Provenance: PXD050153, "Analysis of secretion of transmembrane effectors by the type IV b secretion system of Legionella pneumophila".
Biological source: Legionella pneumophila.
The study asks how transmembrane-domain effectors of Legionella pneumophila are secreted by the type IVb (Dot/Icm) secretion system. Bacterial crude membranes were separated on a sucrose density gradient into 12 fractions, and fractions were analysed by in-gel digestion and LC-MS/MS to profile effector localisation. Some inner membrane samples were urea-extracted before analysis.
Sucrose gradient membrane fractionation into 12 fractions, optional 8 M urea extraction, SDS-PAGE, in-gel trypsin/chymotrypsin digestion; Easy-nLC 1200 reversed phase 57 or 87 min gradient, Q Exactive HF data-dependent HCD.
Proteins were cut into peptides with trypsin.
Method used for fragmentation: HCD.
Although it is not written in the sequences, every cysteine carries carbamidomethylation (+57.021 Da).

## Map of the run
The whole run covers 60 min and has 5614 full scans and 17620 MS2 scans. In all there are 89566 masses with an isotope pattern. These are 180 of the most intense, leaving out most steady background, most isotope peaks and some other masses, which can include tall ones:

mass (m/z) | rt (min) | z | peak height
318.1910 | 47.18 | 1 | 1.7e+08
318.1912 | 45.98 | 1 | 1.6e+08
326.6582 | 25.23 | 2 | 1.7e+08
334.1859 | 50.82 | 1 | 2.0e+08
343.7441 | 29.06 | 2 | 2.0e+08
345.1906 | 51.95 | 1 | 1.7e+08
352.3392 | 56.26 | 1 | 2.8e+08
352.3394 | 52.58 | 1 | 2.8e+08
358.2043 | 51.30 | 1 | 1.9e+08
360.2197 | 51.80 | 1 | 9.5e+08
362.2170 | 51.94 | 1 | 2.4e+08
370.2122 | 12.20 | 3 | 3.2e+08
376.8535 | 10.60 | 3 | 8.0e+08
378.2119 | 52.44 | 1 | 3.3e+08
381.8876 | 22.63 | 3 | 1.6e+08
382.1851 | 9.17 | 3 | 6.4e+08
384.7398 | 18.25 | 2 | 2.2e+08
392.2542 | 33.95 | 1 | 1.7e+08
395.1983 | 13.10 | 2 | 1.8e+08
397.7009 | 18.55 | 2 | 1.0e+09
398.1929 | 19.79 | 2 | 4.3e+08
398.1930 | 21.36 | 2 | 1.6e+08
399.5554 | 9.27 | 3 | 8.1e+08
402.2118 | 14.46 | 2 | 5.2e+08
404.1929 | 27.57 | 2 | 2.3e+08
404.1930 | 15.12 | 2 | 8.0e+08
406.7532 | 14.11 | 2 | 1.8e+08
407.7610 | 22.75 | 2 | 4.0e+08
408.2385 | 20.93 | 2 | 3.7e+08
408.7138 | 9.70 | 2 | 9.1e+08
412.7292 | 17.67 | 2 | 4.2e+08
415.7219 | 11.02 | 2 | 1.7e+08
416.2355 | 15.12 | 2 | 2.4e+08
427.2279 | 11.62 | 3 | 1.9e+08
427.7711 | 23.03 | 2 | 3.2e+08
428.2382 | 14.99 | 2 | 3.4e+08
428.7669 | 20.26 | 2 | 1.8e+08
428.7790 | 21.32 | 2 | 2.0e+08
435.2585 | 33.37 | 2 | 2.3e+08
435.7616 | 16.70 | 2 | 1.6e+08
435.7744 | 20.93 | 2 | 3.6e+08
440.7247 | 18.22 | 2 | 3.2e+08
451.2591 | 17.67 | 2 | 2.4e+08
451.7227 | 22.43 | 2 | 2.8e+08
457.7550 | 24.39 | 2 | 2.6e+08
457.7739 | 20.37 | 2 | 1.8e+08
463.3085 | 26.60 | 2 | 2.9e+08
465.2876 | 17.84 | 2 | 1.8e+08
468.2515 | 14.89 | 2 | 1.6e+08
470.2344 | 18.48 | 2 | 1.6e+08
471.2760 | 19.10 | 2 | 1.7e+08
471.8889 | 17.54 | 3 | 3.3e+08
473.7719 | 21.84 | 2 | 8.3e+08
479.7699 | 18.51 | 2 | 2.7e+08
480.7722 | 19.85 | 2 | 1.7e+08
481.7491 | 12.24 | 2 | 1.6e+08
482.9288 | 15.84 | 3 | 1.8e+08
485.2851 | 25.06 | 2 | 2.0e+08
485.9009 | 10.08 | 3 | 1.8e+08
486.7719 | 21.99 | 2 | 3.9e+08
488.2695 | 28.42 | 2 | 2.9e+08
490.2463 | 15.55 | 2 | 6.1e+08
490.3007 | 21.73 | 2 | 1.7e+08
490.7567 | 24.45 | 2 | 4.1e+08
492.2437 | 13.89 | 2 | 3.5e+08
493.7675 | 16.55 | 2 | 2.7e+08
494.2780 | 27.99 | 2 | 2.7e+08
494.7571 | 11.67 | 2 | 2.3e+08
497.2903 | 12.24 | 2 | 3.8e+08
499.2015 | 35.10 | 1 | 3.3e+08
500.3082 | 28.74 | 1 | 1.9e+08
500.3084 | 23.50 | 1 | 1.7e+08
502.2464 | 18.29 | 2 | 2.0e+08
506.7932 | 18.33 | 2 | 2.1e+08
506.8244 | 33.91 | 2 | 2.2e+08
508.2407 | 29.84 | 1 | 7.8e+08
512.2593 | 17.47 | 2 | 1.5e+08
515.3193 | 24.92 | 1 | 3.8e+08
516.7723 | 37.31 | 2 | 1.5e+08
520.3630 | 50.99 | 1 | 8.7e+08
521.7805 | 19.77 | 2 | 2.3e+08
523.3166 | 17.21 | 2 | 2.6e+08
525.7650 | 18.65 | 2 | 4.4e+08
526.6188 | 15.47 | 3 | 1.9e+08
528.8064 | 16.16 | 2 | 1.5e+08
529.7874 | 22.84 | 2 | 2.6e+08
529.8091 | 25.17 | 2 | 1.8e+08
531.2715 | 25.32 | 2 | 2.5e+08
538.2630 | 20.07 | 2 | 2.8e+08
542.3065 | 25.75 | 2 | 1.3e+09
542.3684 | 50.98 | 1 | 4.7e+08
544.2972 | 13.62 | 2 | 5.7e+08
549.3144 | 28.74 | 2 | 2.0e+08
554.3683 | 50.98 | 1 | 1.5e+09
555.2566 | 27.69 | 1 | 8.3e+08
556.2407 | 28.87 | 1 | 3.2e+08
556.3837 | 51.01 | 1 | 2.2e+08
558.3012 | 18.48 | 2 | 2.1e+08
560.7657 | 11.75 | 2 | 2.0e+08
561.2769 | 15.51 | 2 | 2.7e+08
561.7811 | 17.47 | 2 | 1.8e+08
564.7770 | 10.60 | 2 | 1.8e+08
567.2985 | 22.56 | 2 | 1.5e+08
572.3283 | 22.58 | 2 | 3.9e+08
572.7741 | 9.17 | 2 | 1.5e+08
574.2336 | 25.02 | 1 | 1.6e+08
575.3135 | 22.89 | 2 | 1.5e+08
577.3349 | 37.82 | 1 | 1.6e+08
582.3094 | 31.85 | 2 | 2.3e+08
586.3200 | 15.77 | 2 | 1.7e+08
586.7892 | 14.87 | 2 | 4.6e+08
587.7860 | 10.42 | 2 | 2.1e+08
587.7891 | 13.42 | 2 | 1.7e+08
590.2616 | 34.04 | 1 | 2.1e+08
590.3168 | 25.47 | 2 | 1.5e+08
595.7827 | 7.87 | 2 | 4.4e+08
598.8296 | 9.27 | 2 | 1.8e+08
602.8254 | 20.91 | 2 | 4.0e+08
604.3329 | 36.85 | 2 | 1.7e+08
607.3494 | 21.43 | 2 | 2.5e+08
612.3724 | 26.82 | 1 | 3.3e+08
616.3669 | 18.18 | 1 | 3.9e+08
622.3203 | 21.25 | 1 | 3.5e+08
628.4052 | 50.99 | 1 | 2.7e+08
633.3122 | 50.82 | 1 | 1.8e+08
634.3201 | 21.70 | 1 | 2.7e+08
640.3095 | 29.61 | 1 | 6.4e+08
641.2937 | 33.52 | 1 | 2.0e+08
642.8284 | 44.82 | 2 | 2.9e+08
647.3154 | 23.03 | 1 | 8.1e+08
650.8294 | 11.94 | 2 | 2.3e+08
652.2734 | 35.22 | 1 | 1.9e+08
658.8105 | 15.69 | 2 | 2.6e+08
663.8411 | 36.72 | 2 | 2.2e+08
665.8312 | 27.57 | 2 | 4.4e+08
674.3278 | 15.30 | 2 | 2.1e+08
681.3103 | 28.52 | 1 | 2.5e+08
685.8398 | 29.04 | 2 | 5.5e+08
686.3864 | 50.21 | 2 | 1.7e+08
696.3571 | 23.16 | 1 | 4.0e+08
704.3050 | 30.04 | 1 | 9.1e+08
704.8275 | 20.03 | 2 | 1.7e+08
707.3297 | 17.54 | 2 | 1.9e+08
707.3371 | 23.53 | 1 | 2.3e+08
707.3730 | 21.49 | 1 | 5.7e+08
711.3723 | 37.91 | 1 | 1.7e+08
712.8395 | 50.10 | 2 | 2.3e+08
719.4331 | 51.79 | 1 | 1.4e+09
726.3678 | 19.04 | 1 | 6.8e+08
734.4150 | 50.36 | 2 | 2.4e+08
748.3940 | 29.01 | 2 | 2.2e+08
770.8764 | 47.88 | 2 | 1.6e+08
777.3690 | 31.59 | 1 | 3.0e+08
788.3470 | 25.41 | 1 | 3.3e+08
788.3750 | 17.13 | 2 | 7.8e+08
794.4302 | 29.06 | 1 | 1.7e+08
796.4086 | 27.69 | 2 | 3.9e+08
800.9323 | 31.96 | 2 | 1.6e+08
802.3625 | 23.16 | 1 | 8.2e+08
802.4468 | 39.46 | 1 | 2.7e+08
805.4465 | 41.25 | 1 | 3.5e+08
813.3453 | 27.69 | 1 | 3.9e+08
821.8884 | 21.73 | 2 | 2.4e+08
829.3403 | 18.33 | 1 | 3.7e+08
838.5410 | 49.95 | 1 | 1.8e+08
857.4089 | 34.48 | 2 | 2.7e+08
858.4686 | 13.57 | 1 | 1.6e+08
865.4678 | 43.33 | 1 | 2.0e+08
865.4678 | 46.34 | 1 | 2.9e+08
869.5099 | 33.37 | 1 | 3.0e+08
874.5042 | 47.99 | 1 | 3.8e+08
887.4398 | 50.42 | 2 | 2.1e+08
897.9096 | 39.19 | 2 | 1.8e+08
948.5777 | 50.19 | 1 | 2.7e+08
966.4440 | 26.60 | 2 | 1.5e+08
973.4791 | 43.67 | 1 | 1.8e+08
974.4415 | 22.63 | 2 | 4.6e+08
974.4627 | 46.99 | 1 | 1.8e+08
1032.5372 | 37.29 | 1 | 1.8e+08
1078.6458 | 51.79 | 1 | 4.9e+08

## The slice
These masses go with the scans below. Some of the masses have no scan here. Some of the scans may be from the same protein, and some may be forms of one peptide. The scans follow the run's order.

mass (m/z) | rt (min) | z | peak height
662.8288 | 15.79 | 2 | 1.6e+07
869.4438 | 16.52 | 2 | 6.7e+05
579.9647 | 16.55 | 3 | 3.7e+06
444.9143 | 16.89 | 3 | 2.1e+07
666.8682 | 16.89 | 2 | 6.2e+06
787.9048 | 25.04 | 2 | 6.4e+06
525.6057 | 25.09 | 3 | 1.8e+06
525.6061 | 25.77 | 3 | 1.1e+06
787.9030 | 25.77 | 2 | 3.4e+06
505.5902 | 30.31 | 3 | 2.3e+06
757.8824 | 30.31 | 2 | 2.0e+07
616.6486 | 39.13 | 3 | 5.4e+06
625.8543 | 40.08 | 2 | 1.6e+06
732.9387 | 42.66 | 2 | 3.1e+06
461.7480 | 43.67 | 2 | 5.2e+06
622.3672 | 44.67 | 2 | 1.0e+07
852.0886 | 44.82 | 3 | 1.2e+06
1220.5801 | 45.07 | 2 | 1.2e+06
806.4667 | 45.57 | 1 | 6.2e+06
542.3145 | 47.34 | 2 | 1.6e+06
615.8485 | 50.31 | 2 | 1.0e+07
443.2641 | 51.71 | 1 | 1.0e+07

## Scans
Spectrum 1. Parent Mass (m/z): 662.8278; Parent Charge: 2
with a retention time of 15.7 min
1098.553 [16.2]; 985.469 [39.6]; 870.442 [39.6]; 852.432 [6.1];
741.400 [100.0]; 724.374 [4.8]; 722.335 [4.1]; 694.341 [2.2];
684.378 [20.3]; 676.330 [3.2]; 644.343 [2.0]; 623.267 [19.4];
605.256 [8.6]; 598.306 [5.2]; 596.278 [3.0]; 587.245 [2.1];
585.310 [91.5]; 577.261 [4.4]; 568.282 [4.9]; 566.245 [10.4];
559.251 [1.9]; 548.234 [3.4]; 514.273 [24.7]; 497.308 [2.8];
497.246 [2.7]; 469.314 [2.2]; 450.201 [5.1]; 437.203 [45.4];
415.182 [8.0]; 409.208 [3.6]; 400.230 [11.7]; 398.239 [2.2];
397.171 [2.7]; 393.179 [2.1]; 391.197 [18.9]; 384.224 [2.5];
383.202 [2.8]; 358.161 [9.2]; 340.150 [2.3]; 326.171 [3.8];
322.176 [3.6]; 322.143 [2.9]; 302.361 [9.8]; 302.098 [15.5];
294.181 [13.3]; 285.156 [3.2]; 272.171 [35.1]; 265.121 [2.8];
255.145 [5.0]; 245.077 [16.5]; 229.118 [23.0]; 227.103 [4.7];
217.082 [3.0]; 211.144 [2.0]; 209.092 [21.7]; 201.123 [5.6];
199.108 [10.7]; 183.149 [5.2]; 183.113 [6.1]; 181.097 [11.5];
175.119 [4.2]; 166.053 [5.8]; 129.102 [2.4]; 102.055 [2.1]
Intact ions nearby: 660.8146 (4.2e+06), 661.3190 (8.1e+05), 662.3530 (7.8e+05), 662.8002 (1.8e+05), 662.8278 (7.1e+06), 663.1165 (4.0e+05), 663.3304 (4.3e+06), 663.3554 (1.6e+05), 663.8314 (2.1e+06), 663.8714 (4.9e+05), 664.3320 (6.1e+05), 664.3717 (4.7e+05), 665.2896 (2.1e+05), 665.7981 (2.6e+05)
Identified fragments:
741.400	y7
585.310	y5
437.203	b4-H2O
870.442	y8
985.469	y9
272.171	y2
514.273	y4
229.118	int LD
209.092	b2-H2O
684.378	y6
623.267	b6-H2O
245.077	int DE
1098.553	y10
302.098	int DEG
400.230	y3
199.108	a2
566.245	b5-H2O
358.161	int LDE
415.182	int LDEG
852.432	y8-H2O
201.123	int LD-CO
183.149	int PL-CO
598.306	y11(2+)
255.145	y2-NH3
568.282	y5-NH3
724.374	y7-NH3
227.103	b2
175.119	y1
722.335	b7-H2O
326.171	int PLD
322.176	b3-H2O
285.156	int VAN
217.082	int DE-CO
383.202	y3-NH3
497.246	y4-NH3
340.150	int LDE-H2O
102.055	a1
211.144	int PL
Proposed sequence: EPLDEGVANQPR 0.99

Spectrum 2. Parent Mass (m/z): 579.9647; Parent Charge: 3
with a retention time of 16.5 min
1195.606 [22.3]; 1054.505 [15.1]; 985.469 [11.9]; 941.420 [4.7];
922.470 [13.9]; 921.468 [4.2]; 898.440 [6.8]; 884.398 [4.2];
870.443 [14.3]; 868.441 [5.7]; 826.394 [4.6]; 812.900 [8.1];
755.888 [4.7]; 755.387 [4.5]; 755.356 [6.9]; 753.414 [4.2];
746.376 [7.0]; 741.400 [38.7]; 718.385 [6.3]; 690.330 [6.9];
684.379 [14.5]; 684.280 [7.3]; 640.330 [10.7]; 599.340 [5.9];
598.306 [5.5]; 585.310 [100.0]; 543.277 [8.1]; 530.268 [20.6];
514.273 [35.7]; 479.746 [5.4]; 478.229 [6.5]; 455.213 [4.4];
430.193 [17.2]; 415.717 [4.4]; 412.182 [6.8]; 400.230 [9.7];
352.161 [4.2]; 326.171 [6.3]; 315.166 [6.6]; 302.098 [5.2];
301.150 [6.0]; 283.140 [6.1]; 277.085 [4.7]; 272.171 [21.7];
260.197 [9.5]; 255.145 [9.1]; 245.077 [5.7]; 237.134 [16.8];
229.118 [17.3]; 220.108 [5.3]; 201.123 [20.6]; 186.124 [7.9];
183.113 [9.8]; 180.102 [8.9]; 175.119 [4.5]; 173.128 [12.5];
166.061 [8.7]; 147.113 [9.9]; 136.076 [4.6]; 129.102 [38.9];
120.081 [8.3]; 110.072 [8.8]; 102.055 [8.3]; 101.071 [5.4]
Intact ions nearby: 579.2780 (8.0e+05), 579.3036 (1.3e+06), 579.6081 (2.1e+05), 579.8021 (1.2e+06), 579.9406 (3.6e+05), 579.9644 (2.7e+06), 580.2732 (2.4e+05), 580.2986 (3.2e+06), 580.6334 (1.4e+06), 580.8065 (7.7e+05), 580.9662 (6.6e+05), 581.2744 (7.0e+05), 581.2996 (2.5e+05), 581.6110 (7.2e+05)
Against scan 1, this peptide measures about 413.23 Da heavier. The peaks in common include that scan's y3, y4, y5, y6, y7, y8, y9 and y11(2+). Shifted by that mass: that scan's b2 to 640.330 (b6 here).
Identified fragments:
585.310	y5
741.400	y7
514.273	y4
1195.606	y11
272.171	y2
201.123	a2
229.118	b2
430.193	int DGKE
1054.505	b10
684.379	y6
870.443	y8
985.469	y9
640.330	b6
400.230	y3
255.145	y2-NH3
102.055	imm. E
543.277	b5
812.900	y15(2+)
186.124	int GK
746.376	y14-H2O(2+)
315.166	int GKE
326.171	int PLD
301.150	int DGK
868.441	b8
245.077	int DE
598.306	y11(2+)
101.071	imm. Q
302.098	int DEG
755.888	y14(2+)+i
755.387	y14(2+)
175.119	y1
455.213	int EPLD
753.414	b7
Proposed sequence: IDGKEPLDEGVANQPR 0.99

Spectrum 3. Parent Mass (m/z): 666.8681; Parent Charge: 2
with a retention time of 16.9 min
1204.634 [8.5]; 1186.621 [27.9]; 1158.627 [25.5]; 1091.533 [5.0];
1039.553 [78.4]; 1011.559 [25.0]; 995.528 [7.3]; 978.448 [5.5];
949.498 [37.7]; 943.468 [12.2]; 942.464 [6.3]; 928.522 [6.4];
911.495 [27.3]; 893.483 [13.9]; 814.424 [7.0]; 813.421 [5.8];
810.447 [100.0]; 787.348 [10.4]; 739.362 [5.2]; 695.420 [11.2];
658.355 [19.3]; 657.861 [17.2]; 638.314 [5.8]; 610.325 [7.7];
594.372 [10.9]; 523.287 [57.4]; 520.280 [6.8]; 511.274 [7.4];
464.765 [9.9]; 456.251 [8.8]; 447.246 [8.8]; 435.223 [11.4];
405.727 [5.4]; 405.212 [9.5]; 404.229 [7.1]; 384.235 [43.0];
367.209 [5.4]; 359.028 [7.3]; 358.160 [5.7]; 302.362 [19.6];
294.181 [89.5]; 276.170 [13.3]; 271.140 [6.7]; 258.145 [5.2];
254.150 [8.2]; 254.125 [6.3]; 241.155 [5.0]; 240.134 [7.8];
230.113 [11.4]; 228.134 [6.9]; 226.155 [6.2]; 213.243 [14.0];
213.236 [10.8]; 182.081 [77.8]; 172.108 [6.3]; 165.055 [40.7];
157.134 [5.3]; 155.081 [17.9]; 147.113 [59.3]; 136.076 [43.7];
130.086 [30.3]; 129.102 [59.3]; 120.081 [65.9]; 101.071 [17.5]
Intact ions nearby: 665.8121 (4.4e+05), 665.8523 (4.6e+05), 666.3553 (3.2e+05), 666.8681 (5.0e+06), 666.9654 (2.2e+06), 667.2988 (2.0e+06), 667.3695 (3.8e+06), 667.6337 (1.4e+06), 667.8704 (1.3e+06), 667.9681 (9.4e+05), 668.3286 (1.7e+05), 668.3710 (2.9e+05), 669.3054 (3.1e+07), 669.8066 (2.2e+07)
Identified fragments:
810.447	b7
294.181	y2
1039.553	b9
120.081	imm. F
147.113	y1
129.102	y1-H2O
523.287	y4
384.235	b3
949.498	y8
130.086	y1-NH3
1186.621	b10
911.495	b8
1158.627	a10
1011.559	a9
658.355	prec-NH3(2+)
101.071	imm. Q
657.861	prec-H2O(2+)
893.483	b8-H2O
276.170	y2-H2O
230.113	int TQ
695.420	b6
594.372	b5
405.212	y3-NH3
447.246	b8-H2O(2+)
456.251	b8(2+)
610.325	y10(2+)
511.274	b9-H2O(2+)
404.229	y3-H2O
228.134	b2
520.280	b9(2+)
638.314	y5
367.209	b3-NH3
405.727	b7(2+)
739.362	y6
Proposed sequence: INRPLTDTQFK 0.99

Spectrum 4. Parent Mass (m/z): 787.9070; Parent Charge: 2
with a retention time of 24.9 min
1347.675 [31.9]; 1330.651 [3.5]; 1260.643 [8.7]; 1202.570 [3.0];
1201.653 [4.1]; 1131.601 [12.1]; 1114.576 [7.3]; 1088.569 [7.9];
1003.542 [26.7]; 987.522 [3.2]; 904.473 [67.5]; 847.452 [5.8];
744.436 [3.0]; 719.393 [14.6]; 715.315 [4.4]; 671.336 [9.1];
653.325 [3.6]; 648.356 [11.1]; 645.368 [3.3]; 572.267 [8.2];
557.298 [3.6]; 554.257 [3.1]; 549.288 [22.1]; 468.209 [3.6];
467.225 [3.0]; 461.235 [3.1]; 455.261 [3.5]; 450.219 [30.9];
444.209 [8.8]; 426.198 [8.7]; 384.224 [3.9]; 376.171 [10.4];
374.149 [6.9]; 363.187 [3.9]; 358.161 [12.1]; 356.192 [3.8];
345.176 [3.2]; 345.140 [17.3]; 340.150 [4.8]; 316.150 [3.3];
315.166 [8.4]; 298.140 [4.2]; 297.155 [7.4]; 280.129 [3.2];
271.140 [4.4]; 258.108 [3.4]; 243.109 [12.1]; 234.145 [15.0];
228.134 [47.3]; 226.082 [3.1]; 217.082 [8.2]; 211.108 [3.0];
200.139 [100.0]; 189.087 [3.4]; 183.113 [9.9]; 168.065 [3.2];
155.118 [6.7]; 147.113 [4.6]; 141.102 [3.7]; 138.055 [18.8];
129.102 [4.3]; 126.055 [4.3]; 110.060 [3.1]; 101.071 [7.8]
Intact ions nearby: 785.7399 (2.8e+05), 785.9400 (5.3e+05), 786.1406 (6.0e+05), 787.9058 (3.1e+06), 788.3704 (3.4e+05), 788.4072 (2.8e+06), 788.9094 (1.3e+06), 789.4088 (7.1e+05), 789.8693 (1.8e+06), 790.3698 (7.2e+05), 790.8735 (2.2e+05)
Identified fragments:
200.139	a2
904.473	y9
228.134	b2
1347.675	y13
450.219	y4
1003.542	y10
549.288	y5
345.140	int SEQ
234.145	y2
719.393	y7
1131.601	y11
648.356	y6
671.336	b6
444.209	b4
426.198	b4-H2O
1260.643	y12
315.166	b3
572.267	b5
217.082	int SE
101.071	imm. Q
297.155	b3-H2O
1114.576	y11-NH3
847.452	y8
147.113	y1
129.102	y1-H2O
298.140	b3-NH3
363.187	y3
356.192	int VGQA
557.298	y11-H2O(2+)
653.325	b6-H2O
1330.651	y13-NH3
189.087	int SE-CO
258.108	int EQ
316.150	int VSQ(deam)
345.176	y3-H2O
554.257	b5-H2O
211.108	b2-NH3
Proposed sequence: NISEQVGQAVVSQ(deam)SK 0.99

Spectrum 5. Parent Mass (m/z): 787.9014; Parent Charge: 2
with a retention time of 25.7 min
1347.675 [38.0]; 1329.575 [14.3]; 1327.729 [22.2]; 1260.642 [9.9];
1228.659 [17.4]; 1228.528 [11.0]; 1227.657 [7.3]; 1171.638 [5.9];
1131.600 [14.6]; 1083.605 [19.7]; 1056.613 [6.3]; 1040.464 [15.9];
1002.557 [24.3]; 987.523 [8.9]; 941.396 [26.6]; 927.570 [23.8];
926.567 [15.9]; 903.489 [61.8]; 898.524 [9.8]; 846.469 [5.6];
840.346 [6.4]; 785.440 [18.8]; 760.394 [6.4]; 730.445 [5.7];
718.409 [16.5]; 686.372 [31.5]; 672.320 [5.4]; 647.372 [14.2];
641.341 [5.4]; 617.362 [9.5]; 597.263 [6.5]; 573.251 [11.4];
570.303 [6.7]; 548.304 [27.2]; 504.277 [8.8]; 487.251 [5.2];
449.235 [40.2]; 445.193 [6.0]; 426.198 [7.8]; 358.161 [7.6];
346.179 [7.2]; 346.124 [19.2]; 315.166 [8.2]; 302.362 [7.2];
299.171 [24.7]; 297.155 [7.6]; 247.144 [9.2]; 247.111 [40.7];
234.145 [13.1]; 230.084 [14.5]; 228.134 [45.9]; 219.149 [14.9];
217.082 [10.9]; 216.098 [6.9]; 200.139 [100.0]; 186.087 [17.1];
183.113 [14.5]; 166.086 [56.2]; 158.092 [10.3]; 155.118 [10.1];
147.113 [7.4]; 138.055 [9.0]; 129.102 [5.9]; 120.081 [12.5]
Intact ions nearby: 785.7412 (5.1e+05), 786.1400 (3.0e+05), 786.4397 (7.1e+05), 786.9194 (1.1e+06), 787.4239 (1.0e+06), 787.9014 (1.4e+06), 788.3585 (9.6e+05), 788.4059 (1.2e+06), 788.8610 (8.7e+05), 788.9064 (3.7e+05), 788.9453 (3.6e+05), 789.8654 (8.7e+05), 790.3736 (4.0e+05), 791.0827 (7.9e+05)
Same precursor as scan 4. A modification may sit on another residue here, which would move the fragments between the two sites. The peaks in common include scan 4's b2, b3, y1, y2, y11, y12 and y13.
Identified fragments:
200.139	a2
903.489	y9
228.134	b2
449.235	y4
1347.675	y13
548.304	y5
299.171	int QAV
1002.557	y10
346.124	int SEQ(deam)
186.087	int GQ
718.409	y7
1131.600	y11
647.372	y6
234.145	y2
573.251	b5
217.082	int SE
158.092	int GQ-CO
1260.642	y12
315.166	b3
426.198	b4-H2O
358.161	int EQ(deam)V
297.155	b3-H2O
147.113	y1
216.098	int SQ
445.193	int SEQ(deam)V
129.102	y1-H2O
846.469	y8
672.320	b6
Proposed sequence: NISEQ(deam)VGQAVVSQSK 0.90

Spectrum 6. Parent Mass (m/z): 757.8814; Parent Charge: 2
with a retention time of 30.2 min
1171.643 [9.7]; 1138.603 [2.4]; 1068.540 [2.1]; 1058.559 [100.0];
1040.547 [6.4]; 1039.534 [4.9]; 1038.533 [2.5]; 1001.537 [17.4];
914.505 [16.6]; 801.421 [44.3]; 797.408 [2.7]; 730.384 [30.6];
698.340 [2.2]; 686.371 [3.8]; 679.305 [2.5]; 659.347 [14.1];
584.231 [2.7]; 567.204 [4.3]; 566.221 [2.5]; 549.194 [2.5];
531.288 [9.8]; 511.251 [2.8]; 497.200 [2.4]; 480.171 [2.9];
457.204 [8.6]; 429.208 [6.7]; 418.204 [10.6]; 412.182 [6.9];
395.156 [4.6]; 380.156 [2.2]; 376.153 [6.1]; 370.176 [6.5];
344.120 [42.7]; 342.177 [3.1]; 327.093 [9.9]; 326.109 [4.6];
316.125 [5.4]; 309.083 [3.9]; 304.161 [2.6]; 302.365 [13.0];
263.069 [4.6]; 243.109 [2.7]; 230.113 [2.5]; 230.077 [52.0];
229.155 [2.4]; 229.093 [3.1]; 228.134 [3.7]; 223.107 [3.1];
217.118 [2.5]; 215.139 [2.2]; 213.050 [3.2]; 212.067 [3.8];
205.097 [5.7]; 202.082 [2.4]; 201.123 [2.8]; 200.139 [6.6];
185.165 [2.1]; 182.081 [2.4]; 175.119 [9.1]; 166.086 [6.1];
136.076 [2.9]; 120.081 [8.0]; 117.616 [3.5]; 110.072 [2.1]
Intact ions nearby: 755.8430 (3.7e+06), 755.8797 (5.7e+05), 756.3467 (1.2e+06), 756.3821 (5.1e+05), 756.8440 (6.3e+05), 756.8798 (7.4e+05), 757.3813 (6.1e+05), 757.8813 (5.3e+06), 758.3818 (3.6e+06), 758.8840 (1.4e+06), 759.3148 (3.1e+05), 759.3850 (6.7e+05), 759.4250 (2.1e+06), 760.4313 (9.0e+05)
Identified fragments:
1058.559	y10
230.077	b2
801.421	y7
344.120	b3
730.384	y6
1001.537	y9
914.505	y8
659.347	y5
418.204	y3
327.093	b3-NH3
531.288	y4
1171.643	y11
175.119	y1
457.204	b4
429.208	a4
200.139	int NI-CO
1040.547	y10-H2O
316.125	a3
326.109	b3-H2O
212.067	b2-H2O
228.134	int NI
213.050	b2-NH3
342.177	int NNI
229.093	int NN
201.123	int SL
584.231	b6-NH3
304.161	y2
202.082	a2
497.200	b5-NH3
Proposed sequence: DNNIGSLAAQINER 0.99

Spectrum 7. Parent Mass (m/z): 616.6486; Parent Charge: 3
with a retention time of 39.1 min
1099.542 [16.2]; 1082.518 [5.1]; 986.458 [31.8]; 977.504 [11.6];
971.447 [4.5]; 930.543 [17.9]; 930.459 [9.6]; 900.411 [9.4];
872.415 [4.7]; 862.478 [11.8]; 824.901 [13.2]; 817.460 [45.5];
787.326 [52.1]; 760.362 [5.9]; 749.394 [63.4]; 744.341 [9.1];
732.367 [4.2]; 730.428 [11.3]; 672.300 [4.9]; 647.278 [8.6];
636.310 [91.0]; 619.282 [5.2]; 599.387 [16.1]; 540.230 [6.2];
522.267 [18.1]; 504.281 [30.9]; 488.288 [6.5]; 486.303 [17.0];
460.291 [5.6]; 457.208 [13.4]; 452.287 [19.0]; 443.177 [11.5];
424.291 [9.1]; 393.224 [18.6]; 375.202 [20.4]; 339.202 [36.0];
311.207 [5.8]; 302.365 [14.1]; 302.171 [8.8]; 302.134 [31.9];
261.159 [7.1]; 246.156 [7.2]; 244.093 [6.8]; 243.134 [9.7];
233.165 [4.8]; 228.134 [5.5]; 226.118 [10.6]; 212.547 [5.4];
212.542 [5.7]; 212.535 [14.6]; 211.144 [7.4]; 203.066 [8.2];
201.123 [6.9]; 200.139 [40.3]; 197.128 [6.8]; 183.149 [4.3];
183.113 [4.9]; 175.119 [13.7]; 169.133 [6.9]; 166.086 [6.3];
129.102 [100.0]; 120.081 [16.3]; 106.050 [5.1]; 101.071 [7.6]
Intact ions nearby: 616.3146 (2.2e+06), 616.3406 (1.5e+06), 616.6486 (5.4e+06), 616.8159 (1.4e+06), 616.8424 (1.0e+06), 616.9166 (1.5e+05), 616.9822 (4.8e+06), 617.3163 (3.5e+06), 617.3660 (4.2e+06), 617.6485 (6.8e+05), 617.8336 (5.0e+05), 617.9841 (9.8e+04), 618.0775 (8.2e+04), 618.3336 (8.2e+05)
Identified fragments:
636.310	y5
749.394	y6
200.139	b2
986.458	b9
375.202	y6(2+)
393.224	y3
522.267	y4
120.081	imm. F
1099.542	b10
175.119	y1
457.208	int PPFD
824.901	y14(2+)
862.478	y7
977.504	y8
101.071	imm. Q
246.156	y2
619.282	y5-NH3
1082.518	b10-NH3
183.113	b2-NH3
672.300	int PPFDSQ
732.367	y6-NH3
Proposed sequence: AKPPFDSQDIINEFAR 0.99

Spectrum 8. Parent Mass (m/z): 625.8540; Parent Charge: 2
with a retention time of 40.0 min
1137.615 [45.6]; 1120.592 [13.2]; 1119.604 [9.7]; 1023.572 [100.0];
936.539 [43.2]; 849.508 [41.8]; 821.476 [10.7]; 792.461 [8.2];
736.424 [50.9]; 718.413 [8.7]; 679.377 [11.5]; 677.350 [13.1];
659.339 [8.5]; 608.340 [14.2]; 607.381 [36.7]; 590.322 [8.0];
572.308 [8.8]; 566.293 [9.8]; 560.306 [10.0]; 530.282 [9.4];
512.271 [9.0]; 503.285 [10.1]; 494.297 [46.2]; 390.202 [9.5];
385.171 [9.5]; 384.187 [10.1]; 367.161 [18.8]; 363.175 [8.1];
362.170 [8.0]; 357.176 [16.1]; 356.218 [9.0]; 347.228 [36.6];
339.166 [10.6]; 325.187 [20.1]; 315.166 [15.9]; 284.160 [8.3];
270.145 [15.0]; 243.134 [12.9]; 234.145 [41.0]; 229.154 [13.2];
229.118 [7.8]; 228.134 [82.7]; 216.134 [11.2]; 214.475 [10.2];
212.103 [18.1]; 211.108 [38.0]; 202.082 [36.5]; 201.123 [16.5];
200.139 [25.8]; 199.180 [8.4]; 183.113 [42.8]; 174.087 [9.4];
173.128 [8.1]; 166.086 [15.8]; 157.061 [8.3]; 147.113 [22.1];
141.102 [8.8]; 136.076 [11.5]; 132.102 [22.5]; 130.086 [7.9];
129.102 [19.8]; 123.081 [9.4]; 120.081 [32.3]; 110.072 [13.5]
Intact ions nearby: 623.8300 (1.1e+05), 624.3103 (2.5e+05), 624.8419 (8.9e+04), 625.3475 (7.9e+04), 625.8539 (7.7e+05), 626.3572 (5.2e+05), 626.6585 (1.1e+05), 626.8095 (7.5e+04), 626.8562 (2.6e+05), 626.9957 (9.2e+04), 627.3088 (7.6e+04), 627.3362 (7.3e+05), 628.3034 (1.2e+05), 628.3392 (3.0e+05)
Identified fragments:
1023.572	y9
228.134	b2
736.424	y6
494.297	y4
1137.615	y10
936.539	y8
183.113	int SL-H2O
849.508	y7
234.145	y2
211.108	b2-NH3
607.381	y5
347.228	y3
202.082	int NS
120.081	imm. F
200.139	a2
147.113	y1
129.102	y1-H2O
201.123	int SL
315.166	b3
1120.592	y10-NH3
243.134	int LE
216.134	y2-H2O
384.187	b4-H2O
503.285	y9-H2O(2+)
560.306	y10-H2O(2+)
1119.604	y10-H2O
390.202	int ELF
385.171	b4-NH3
174.087	int NS-CO
356.218	int LEL
718.413	y6-H2O
173.128	int SL-CO
130.086	y1-NH3
Proposed sequence: INSSLELFLSK 0.99

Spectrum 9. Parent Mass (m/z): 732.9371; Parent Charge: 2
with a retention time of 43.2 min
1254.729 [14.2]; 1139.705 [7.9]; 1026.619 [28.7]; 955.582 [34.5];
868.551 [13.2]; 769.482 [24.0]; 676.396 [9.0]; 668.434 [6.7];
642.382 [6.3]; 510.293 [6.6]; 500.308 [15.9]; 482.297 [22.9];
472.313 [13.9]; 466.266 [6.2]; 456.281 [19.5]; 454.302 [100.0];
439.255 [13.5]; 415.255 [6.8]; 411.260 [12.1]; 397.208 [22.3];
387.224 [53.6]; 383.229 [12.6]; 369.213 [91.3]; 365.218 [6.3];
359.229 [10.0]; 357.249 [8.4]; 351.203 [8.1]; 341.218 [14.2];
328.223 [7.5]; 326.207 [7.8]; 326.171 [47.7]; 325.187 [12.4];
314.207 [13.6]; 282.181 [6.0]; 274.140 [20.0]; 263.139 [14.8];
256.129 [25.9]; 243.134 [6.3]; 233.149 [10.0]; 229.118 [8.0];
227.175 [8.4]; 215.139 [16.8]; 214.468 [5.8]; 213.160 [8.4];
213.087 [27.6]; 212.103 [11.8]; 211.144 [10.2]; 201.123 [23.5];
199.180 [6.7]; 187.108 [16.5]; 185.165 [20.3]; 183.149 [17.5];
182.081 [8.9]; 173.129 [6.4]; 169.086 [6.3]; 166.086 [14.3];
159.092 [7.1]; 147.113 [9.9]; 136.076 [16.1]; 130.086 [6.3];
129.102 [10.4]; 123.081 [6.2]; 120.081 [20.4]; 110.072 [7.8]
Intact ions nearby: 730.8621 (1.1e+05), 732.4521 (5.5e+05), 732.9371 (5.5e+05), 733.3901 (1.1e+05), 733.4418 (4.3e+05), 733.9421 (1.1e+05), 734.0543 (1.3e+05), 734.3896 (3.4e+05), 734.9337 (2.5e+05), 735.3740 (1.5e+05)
Identified fragments:
454.302	y4
326.171	b3
955.582	y9
1026.619	y10
769.482	y7
482.297	a5
397.208	int PDLA
183.149	a2
1254.729	y12
439.255	b4
868.551	y8
411.260	a4
129.102	y1-H2O
211.144	b2
147.113	y1
676.396	y13(2+)
357.249	y3
1139.705	y11
415.255	int VTTL
668.434	y6
510.293	b5
130.086	y1-NH3
Proposed sequence: LPDLASVTTLPPIK 0.99

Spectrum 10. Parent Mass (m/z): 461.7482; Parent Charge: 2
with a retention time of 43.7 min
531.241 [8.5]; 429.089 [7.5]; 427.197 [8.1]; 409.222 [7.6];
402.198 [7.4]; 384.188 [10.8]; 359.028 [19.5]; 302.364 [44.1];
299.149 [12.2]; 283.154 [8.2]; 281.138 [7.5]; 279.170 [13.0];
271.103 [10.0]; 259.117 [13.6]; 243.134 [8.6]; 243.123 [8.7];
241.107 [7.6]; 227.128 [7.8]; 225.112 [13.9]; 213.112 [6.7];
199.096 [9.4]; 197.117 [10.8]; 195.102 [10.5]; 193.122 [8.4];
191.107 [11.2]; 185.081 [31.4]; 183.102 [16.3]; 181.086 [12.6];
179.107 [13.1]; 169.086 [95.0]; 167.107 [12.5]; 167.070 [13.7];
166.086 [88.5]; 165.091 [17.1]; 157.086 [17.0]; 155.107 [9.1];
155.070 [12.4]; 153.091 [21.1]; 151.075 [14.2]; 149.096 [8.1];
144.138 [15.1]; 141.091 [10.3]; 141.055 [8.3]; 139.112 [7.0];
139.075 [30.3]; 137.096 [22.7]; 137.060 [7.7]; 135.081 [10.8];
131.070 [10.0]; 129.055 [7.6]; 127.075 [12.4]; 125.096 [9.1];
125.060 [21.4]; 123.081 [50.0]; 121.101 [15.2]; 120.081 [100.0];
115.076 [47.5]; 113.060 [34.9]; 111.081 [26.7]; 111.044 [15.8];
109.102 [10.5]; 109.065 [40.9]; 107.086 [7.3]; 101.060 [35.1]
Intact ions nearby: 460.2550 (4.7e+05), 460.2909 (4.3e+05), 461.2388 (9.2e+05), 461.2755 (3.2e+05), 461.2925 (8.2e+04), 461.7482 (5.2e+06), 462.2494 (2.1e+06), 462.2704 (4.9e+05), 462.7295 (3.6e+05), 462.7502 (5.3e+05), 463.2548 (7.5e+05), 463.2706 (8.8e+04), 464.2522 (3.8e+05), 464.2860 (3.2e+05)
Identified fragments:
120.081	imm. F
166.086	y1
279.170	y2
384.188	b4-H2O
402.198	b4
Proposed sequence: INSSLELF 0.45

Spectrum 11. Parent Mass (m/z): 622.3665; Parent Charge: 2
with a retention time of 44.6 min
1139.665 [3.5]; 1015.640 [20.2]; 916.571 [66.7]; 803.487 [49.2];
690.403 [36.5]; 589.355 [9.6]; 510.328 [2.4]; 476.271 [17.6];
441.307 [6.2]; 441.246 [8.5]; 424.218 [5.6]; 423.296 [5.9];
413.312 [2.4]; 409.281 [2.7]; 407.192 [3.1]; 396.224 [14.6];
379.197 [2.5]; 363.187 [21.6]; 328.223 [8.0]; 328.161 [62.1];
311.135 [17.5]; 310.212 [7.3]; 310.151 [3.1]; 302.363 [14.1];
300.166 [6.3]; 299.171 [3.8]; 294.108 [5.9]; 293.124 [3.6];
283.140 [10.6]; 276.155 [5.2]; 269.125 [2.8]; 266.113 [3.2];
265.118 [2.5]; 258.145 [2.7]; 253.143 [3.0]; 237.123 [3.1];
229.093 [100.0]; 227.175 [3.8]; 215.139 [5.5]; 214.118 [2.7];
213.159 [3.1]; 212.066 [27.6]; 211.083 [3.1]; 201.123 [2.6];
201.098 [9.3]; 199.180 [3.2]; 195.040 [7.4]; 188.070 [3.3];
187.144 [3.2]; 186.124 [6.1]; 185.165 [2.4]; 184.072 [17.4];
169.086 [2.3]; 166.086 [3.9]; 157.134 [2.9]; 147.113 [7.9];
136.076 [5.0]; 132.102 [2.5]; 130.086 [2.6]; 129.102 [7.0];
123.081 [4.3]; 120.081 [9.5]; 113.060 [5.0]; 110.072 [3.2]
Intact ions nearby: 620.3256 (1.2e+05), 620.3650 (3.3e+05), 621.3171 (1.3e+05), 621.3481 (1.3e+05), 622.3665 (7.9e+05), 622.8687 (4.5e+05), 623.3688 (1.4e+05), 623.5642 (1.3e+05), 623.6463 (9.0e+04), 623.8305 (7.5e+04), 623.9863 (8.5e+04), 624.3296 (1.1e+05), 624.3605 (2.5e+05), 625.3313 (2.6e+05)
Identified fragments:
229.093	b2
916.571	y8
328.161	b3
803.487	y7
690.403	y6
212.066	b2-NH3
363.187	y3
1015.640	y9
476.271	y4
311.135	b3-NH3
589.355	y5
201.098	a2
441.246	b4
328.223	int LIT
147.113	y1
310.212	int LIT-H2O
129.102	y1-H2O
300.166	a3
441.307	int LITI
186.124	int NV-CO
424.218	b4-NH3
215.139	int IT
276.155	y2
227.175	int LI
199.180	int LI-CO
187.144	int IT-CO
213.159	int VL
310.151	b3-H2O
211.083	b2-H2O
258.145	y2-H2O
214.118	int NV
130.086	y1-NH3
201.123	int LS
185.165	int VL-CO
Proposed sequence: NNVLITILSEK 0.99

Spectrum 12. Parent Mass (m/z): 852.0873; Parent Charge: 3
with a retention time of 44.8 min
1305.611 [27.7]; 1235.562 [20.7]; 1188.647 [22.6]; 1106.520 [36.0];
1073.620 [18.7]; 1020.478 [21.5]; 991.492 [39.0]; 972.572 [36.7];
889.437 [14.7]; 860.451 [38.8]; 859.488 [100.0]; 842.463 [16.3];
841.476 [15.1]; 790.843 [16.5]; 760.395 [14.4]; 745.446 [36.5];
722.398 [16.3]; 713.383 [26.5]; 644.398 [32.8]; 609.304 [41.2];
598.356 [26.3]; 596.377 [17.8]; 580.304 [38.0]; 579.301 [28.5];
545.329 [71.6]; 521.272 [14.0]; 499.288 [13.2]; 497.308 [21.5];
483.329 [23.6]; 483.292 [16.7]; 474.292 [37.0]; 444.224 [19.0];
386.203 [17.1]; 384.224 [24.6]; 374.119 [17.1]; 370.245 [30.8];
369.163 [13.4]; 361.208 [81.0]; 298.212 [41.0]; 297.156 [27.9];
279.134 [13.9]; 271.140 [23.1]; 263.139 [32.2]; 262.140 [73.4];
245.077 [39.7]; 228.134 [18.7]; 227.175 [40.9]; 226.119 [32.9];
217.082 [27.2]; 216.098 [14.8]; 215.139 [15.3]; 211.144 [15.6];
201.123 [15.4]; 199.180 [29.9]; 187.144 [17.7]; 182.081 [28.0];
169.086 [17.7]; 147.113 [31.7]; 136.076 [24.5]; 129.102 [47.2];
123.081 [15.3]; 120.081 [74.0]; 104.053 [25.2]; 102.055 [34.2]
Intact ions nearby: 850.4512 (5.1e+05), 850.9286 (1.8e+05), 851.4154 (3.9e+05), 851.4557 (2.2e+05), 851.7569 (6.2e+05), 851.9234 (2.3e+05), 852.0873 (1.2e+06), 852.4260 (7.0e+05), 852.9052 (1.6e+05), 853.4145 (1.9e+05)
Identified fragments:
859.488	y8
361.208	y3
120.081	b2-H2O(2+)
262.140	y2
545.329	y5
129.102	y1-H2O
227.175	int IL
245.077	int DE
991.492	b8
860.451	b7
474.292	y4
972.572	y9
745.446	y7
1106.520	b9
102.055	imm. E
644.398	y6
147.113	y1
370.245	b3
199.180	int IL-CO
217.082	int DT
713.383	b6
598.356	b5
104.053	imm. M
483.329	b4
1188.647	y11
1235.562	b10
228.134	int LN
1073.620	y10
187.144	int TL-CO
374.119	int DEE
386.203	int NTVA
790.843	b13(2+)
842.463	y8-NH3
201.123	int TV
215.139	int TL
841.476	y8-H2O
216.098	int NT
Proposed sequence: KQILDDFMDEEDTLNTVAIVDK isolated at M+2 0.99

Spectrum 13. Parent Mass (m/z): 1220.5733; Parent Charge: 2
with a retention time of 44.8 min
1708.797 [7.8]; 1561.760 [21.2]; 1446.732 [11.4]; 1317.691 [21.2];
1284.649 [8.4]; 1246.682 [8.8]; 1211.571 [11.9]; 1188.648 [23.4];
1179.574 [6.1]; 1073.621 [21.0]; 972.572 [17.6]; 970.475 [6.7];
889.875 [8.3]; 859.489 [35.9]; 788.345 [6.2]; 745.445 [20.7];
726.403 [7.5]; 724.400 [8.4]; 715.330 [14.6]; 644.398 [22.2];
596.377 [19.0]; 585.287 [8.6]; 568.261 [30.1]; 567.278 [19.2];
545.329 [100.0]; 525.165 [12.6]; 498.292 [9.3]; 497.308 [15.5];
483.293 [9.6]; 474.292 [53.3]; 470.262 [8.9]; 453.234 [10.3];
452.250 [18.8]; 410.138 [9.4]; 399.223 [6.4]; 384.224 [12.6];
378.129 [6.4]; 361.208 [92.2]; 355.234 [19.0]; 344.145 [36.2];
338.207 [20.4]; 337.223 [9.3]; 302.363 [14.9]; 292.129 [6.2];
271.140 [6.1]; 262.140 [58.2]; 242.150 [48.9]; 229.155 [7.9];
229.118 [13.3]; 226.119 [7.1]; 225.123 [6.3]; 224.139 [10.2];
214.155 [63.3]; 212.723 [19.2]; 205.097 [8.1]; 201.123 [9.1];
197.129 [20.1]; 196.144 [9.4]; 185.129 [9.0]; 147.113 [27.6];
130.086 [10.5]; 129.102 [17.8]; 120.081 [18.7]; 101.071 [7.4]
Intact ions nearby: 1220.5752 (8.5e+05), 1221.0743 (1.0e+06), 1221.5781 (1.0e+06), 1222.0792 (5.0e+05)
Identified fragments:
545.329	y5
361.208	y3
214.155	a2
262.140	y2
474.292	y4
242.150	b2
344.145	int LDD
859.489	y8
568.261	b5-NH3
147.113	y1
1188.648	y11
644.398	y6
1317.691	y12
1561.760	y14
1073.621	y10
745.445	y7
338.207	b3-NH3
567.278	b5-H2O
355.234	b3
452.250	b4-H2O
120.081	imm. F
129.102	y1-H2O
972.572	y9
715.330	b6-NH3
229.118	int LD
525.165	int DDFM(ox)
1211.571	prec-H2O(2+)
1446.732	y13
130.086	y1-NH3
453.234	b4-NH3
224.139	b2-H2O
410.138	int DFM(ox)
337.223	b3-H2O
201.123	int TV
185.129	int AI
470.262	b4
585.287	b5
1708.797	y15
101.071	a1
378.129	int DDF
399.223	int AIVD
225.123	b2-NH3
Proposed sequence: QILDDFM(ox)DEEDTLNTVAIVDK 0.99

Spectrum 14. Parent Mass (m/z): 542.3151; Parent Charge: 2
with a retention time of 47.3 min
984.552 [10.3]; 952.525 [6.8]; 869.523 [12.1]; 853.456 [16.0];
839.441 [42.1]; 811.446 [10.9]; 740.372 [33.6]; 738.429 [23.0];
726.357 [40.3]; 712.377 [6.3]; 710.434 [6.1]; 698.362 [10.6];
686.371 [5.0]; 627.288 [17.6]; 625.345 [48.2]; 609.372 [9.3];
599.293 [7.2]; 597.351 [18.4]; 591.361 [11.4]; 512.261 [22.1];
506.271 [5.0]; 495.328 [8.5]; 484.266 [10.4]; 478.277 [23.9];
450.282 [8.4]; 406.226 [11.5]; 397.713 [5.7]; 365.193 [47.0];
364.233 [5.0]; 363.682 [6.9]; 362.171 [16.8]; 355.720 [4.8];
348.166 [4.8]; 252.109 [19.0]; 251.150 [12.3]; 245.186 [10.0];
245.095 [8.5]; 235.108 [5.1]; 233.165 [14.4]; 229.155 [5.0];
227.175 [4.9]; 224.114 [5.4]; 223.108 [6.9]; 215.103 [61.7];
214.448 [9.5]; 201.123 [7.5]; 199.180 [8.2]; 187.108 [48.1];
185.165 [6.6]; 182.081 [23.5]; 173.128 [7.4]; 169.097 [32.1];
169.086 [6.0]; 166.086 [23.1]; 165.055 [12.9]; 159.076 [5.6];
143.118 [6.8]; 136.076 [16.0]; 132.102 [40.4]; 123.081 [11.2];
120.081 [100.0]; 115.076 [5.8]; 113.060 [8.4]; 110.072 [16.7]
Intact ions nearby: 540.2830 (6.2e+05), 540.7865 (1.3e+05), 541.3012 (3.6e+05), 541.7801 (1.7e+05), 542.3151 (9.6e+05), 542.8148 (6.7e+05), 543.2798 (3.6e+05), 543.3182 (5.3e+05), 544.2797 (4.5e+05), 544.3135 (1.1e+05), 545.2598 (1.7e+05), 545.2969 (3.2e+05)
Identified fragments:
120.081	imm. F
215.103	b2
187.108	a2
365.193	int INH
839.441	b7
132.102	y1
726.357	b6
478.277	int INHL
512.261	int FINH
252.109	int NH
362.171	b3
110.072	imm. H
251.150	int HL
869.523	y7
811.446	a7
698.362	a6
484.266	y8-NH3(2+)
984.552	y8
245.186	y2
609.372	y5
495.328	y4
363.682	b6(2+)
952.525	b8
224.114	int NH-CO
364.233	int HLI
227.175	y2-H2O
Proposed sequence: VDFINHLIL 0.99

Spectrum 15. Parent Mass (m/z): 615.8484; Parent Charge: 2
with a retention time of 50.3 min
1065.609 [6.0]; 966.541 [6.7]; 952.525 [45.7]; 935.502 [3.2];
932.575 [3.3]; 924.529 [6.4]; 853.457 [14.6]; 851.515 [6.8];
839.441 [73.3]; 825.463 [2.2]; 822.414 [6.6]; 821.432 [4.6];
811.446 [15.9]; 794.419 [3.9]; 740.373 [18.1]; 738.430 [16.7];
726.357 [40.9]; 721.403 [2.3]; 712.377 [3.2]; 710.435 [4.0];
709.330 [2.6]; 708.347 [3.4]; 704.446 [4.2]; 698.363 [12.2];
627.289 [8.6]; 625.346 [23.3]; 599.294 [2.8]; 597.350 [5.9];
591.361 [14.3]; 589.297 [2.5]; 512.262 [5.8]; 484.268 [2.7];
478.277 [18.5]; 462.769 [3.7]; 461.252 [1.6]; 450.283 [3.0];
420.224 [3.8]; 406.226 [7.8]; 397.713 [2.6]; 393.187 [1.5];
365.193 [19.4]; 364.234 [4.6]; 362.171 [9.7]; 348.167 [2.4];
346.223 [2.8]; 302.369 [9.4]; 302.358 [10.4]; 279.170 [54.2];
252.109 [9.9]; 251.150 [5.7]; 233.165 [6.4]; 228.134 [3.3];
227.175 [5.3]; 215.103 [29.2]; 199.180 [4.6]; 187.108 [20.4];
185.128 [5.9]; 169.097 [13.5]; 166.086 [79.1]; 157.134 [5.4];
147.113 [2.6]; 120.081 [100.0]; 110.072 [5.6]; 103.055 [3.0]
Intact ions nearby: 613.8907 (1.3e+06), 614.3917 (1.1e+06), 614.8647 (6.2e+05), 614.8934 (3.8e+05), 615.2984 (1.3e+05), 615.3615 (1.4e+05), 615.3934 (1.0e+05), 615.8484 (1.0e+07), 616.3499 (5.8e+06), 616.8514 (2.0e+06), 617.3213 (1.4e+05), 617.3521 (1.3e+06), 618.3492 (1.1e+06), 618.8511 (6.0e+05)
Against scan 14, the neutral mass is about 147.07 Da heavier. Shared peaks include scan 14's b2, b3, b6, b7 and b8. Shifted by that mass: that scan's y1 to 279.170 (y2 here).
Identified fragments:
120.081	imm. F
166.086	y1
839.441	b7
279.170	y2
952.525	b8
726.357	b6
215.103	b2
187.108	a2
365.193	int INH
478.277	int INHL
811.446	a7
698.363	a6
252.109	int NH
362.171	b3
822.414	b7-NH3
924.529	a8
1065.609	b9
512.262	int FINH
251.150	int HL
110.072	imm. H
227.175	int LI
364.234	int HLI
821.432	b7-H2O
199.180	int LI-CO
420.224	b7(2+)
708.347	b6-H2O
228.134	int IN
935.502	b8-NH3
709.330	b6-NH3
589.297	b5
Proposed sequence: VDFINHLILF 0.99

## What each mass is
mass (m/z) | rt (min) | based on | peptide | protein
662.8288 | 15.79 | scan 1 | EPLDEGVANQPR | SPOR domain-containing protein (A0AAN5PEV8)
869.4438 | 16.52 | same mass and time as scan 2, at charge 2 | IDGKEPLDEGVANQPR | SPOR domain-containing protein (A0AAN5PEV8)
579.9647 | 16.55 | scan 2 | IDGKEPLDEGVANQPR | SPOR domain-containing protein (A0AAN5PEV8)
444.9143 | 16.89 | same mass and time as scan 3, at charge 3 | INRPLTDTQFK | SPOR domain-containing protein (A0AAN5PEV8)
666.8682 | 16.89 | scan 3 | INRPLTDTQFK | SPOR domain-containing protein (A0AAN5PEV8)
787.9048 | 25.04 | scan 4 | NISEQVGQAVVSQ(deam)SK | SPOR domain-containing protein (A0AAN5PEV8)
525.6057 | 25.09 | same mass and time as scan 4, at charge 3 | NISEQVGQAVVSQ(deam)SK | SPOR domain-containing protein (A0AAN5PEV8)
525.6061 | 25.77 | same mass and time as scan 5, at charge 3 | NISEQ(deam)VGQAVVSQSK | SPOR domain-containing protein (A0AAN5PEV8)
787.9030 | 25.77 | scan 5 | NISEQ(deam)VGQAVVSQSK | SPOR domain-containing protein (A0AAN5PEV8)
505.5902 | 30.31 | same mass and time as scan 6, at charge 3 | DNNIGSLAAQINER | SPOR domain-containing protein (A0AAN5PEV8)
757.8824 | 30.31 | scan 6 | DNNIGSLAAQINER | SPOR domain-containing protein (A0AAN5PEV8)
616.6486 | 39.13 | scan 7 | AKPPFDSQDIINEFAR | SPOR domain-containing protein (A0AAN5PEV8)
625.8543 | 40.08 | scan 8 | INSSLELFLSK | SPOR domain-containing protein (A0AAN5PEV8)
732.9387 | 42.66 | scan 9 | LPDLASVTTLPPIK | SPOR domain-containing protein (A0AAN5PEV8)
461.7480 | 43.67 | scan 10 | INSSLELF (only a guess) | SPOR domain-containing protein (A0AAN5PEV8), if the peptide is right
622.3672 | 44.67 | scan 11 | NNVLITILSEK | SPOR domain-containing protein (A0AAN5PEV8)
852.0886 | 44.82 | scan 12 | KQILDDFMDEEDTLNTVAIVDK isolated at M+2 | SPOR domain-containing protein (A0AAN5PEV8)
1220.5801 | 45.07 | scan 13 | QILDDFM(ox)DEEDTLNTVAIVDK | SPOR domain-containing protein (A0AAN5PEV8)
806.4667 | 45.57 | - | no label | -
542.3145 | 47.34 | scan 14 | VDFINHLIL | SPOR domain-containing protein (A0AAN5PEV8)
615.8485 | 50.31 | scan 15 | VDFINHLILF | SPOR domain-containing protein (A0AAN5PEV8)
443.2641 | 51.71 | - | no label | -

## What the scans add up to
- Scans 1, 2, 3, 4, 5, 6, 7, 8, 9, 11, 12, 13, 14 and 15: 13 peptides of SPOR domain-containing protein (JBJ86_05245, A0AAN5PEV8). These scans cover residues 2-17, 29-49, 75-90, 98-111, 199-209, 222-232, 278-291, 330-351 and 362-376 of its 483 residues. Scan 10 may belong here too.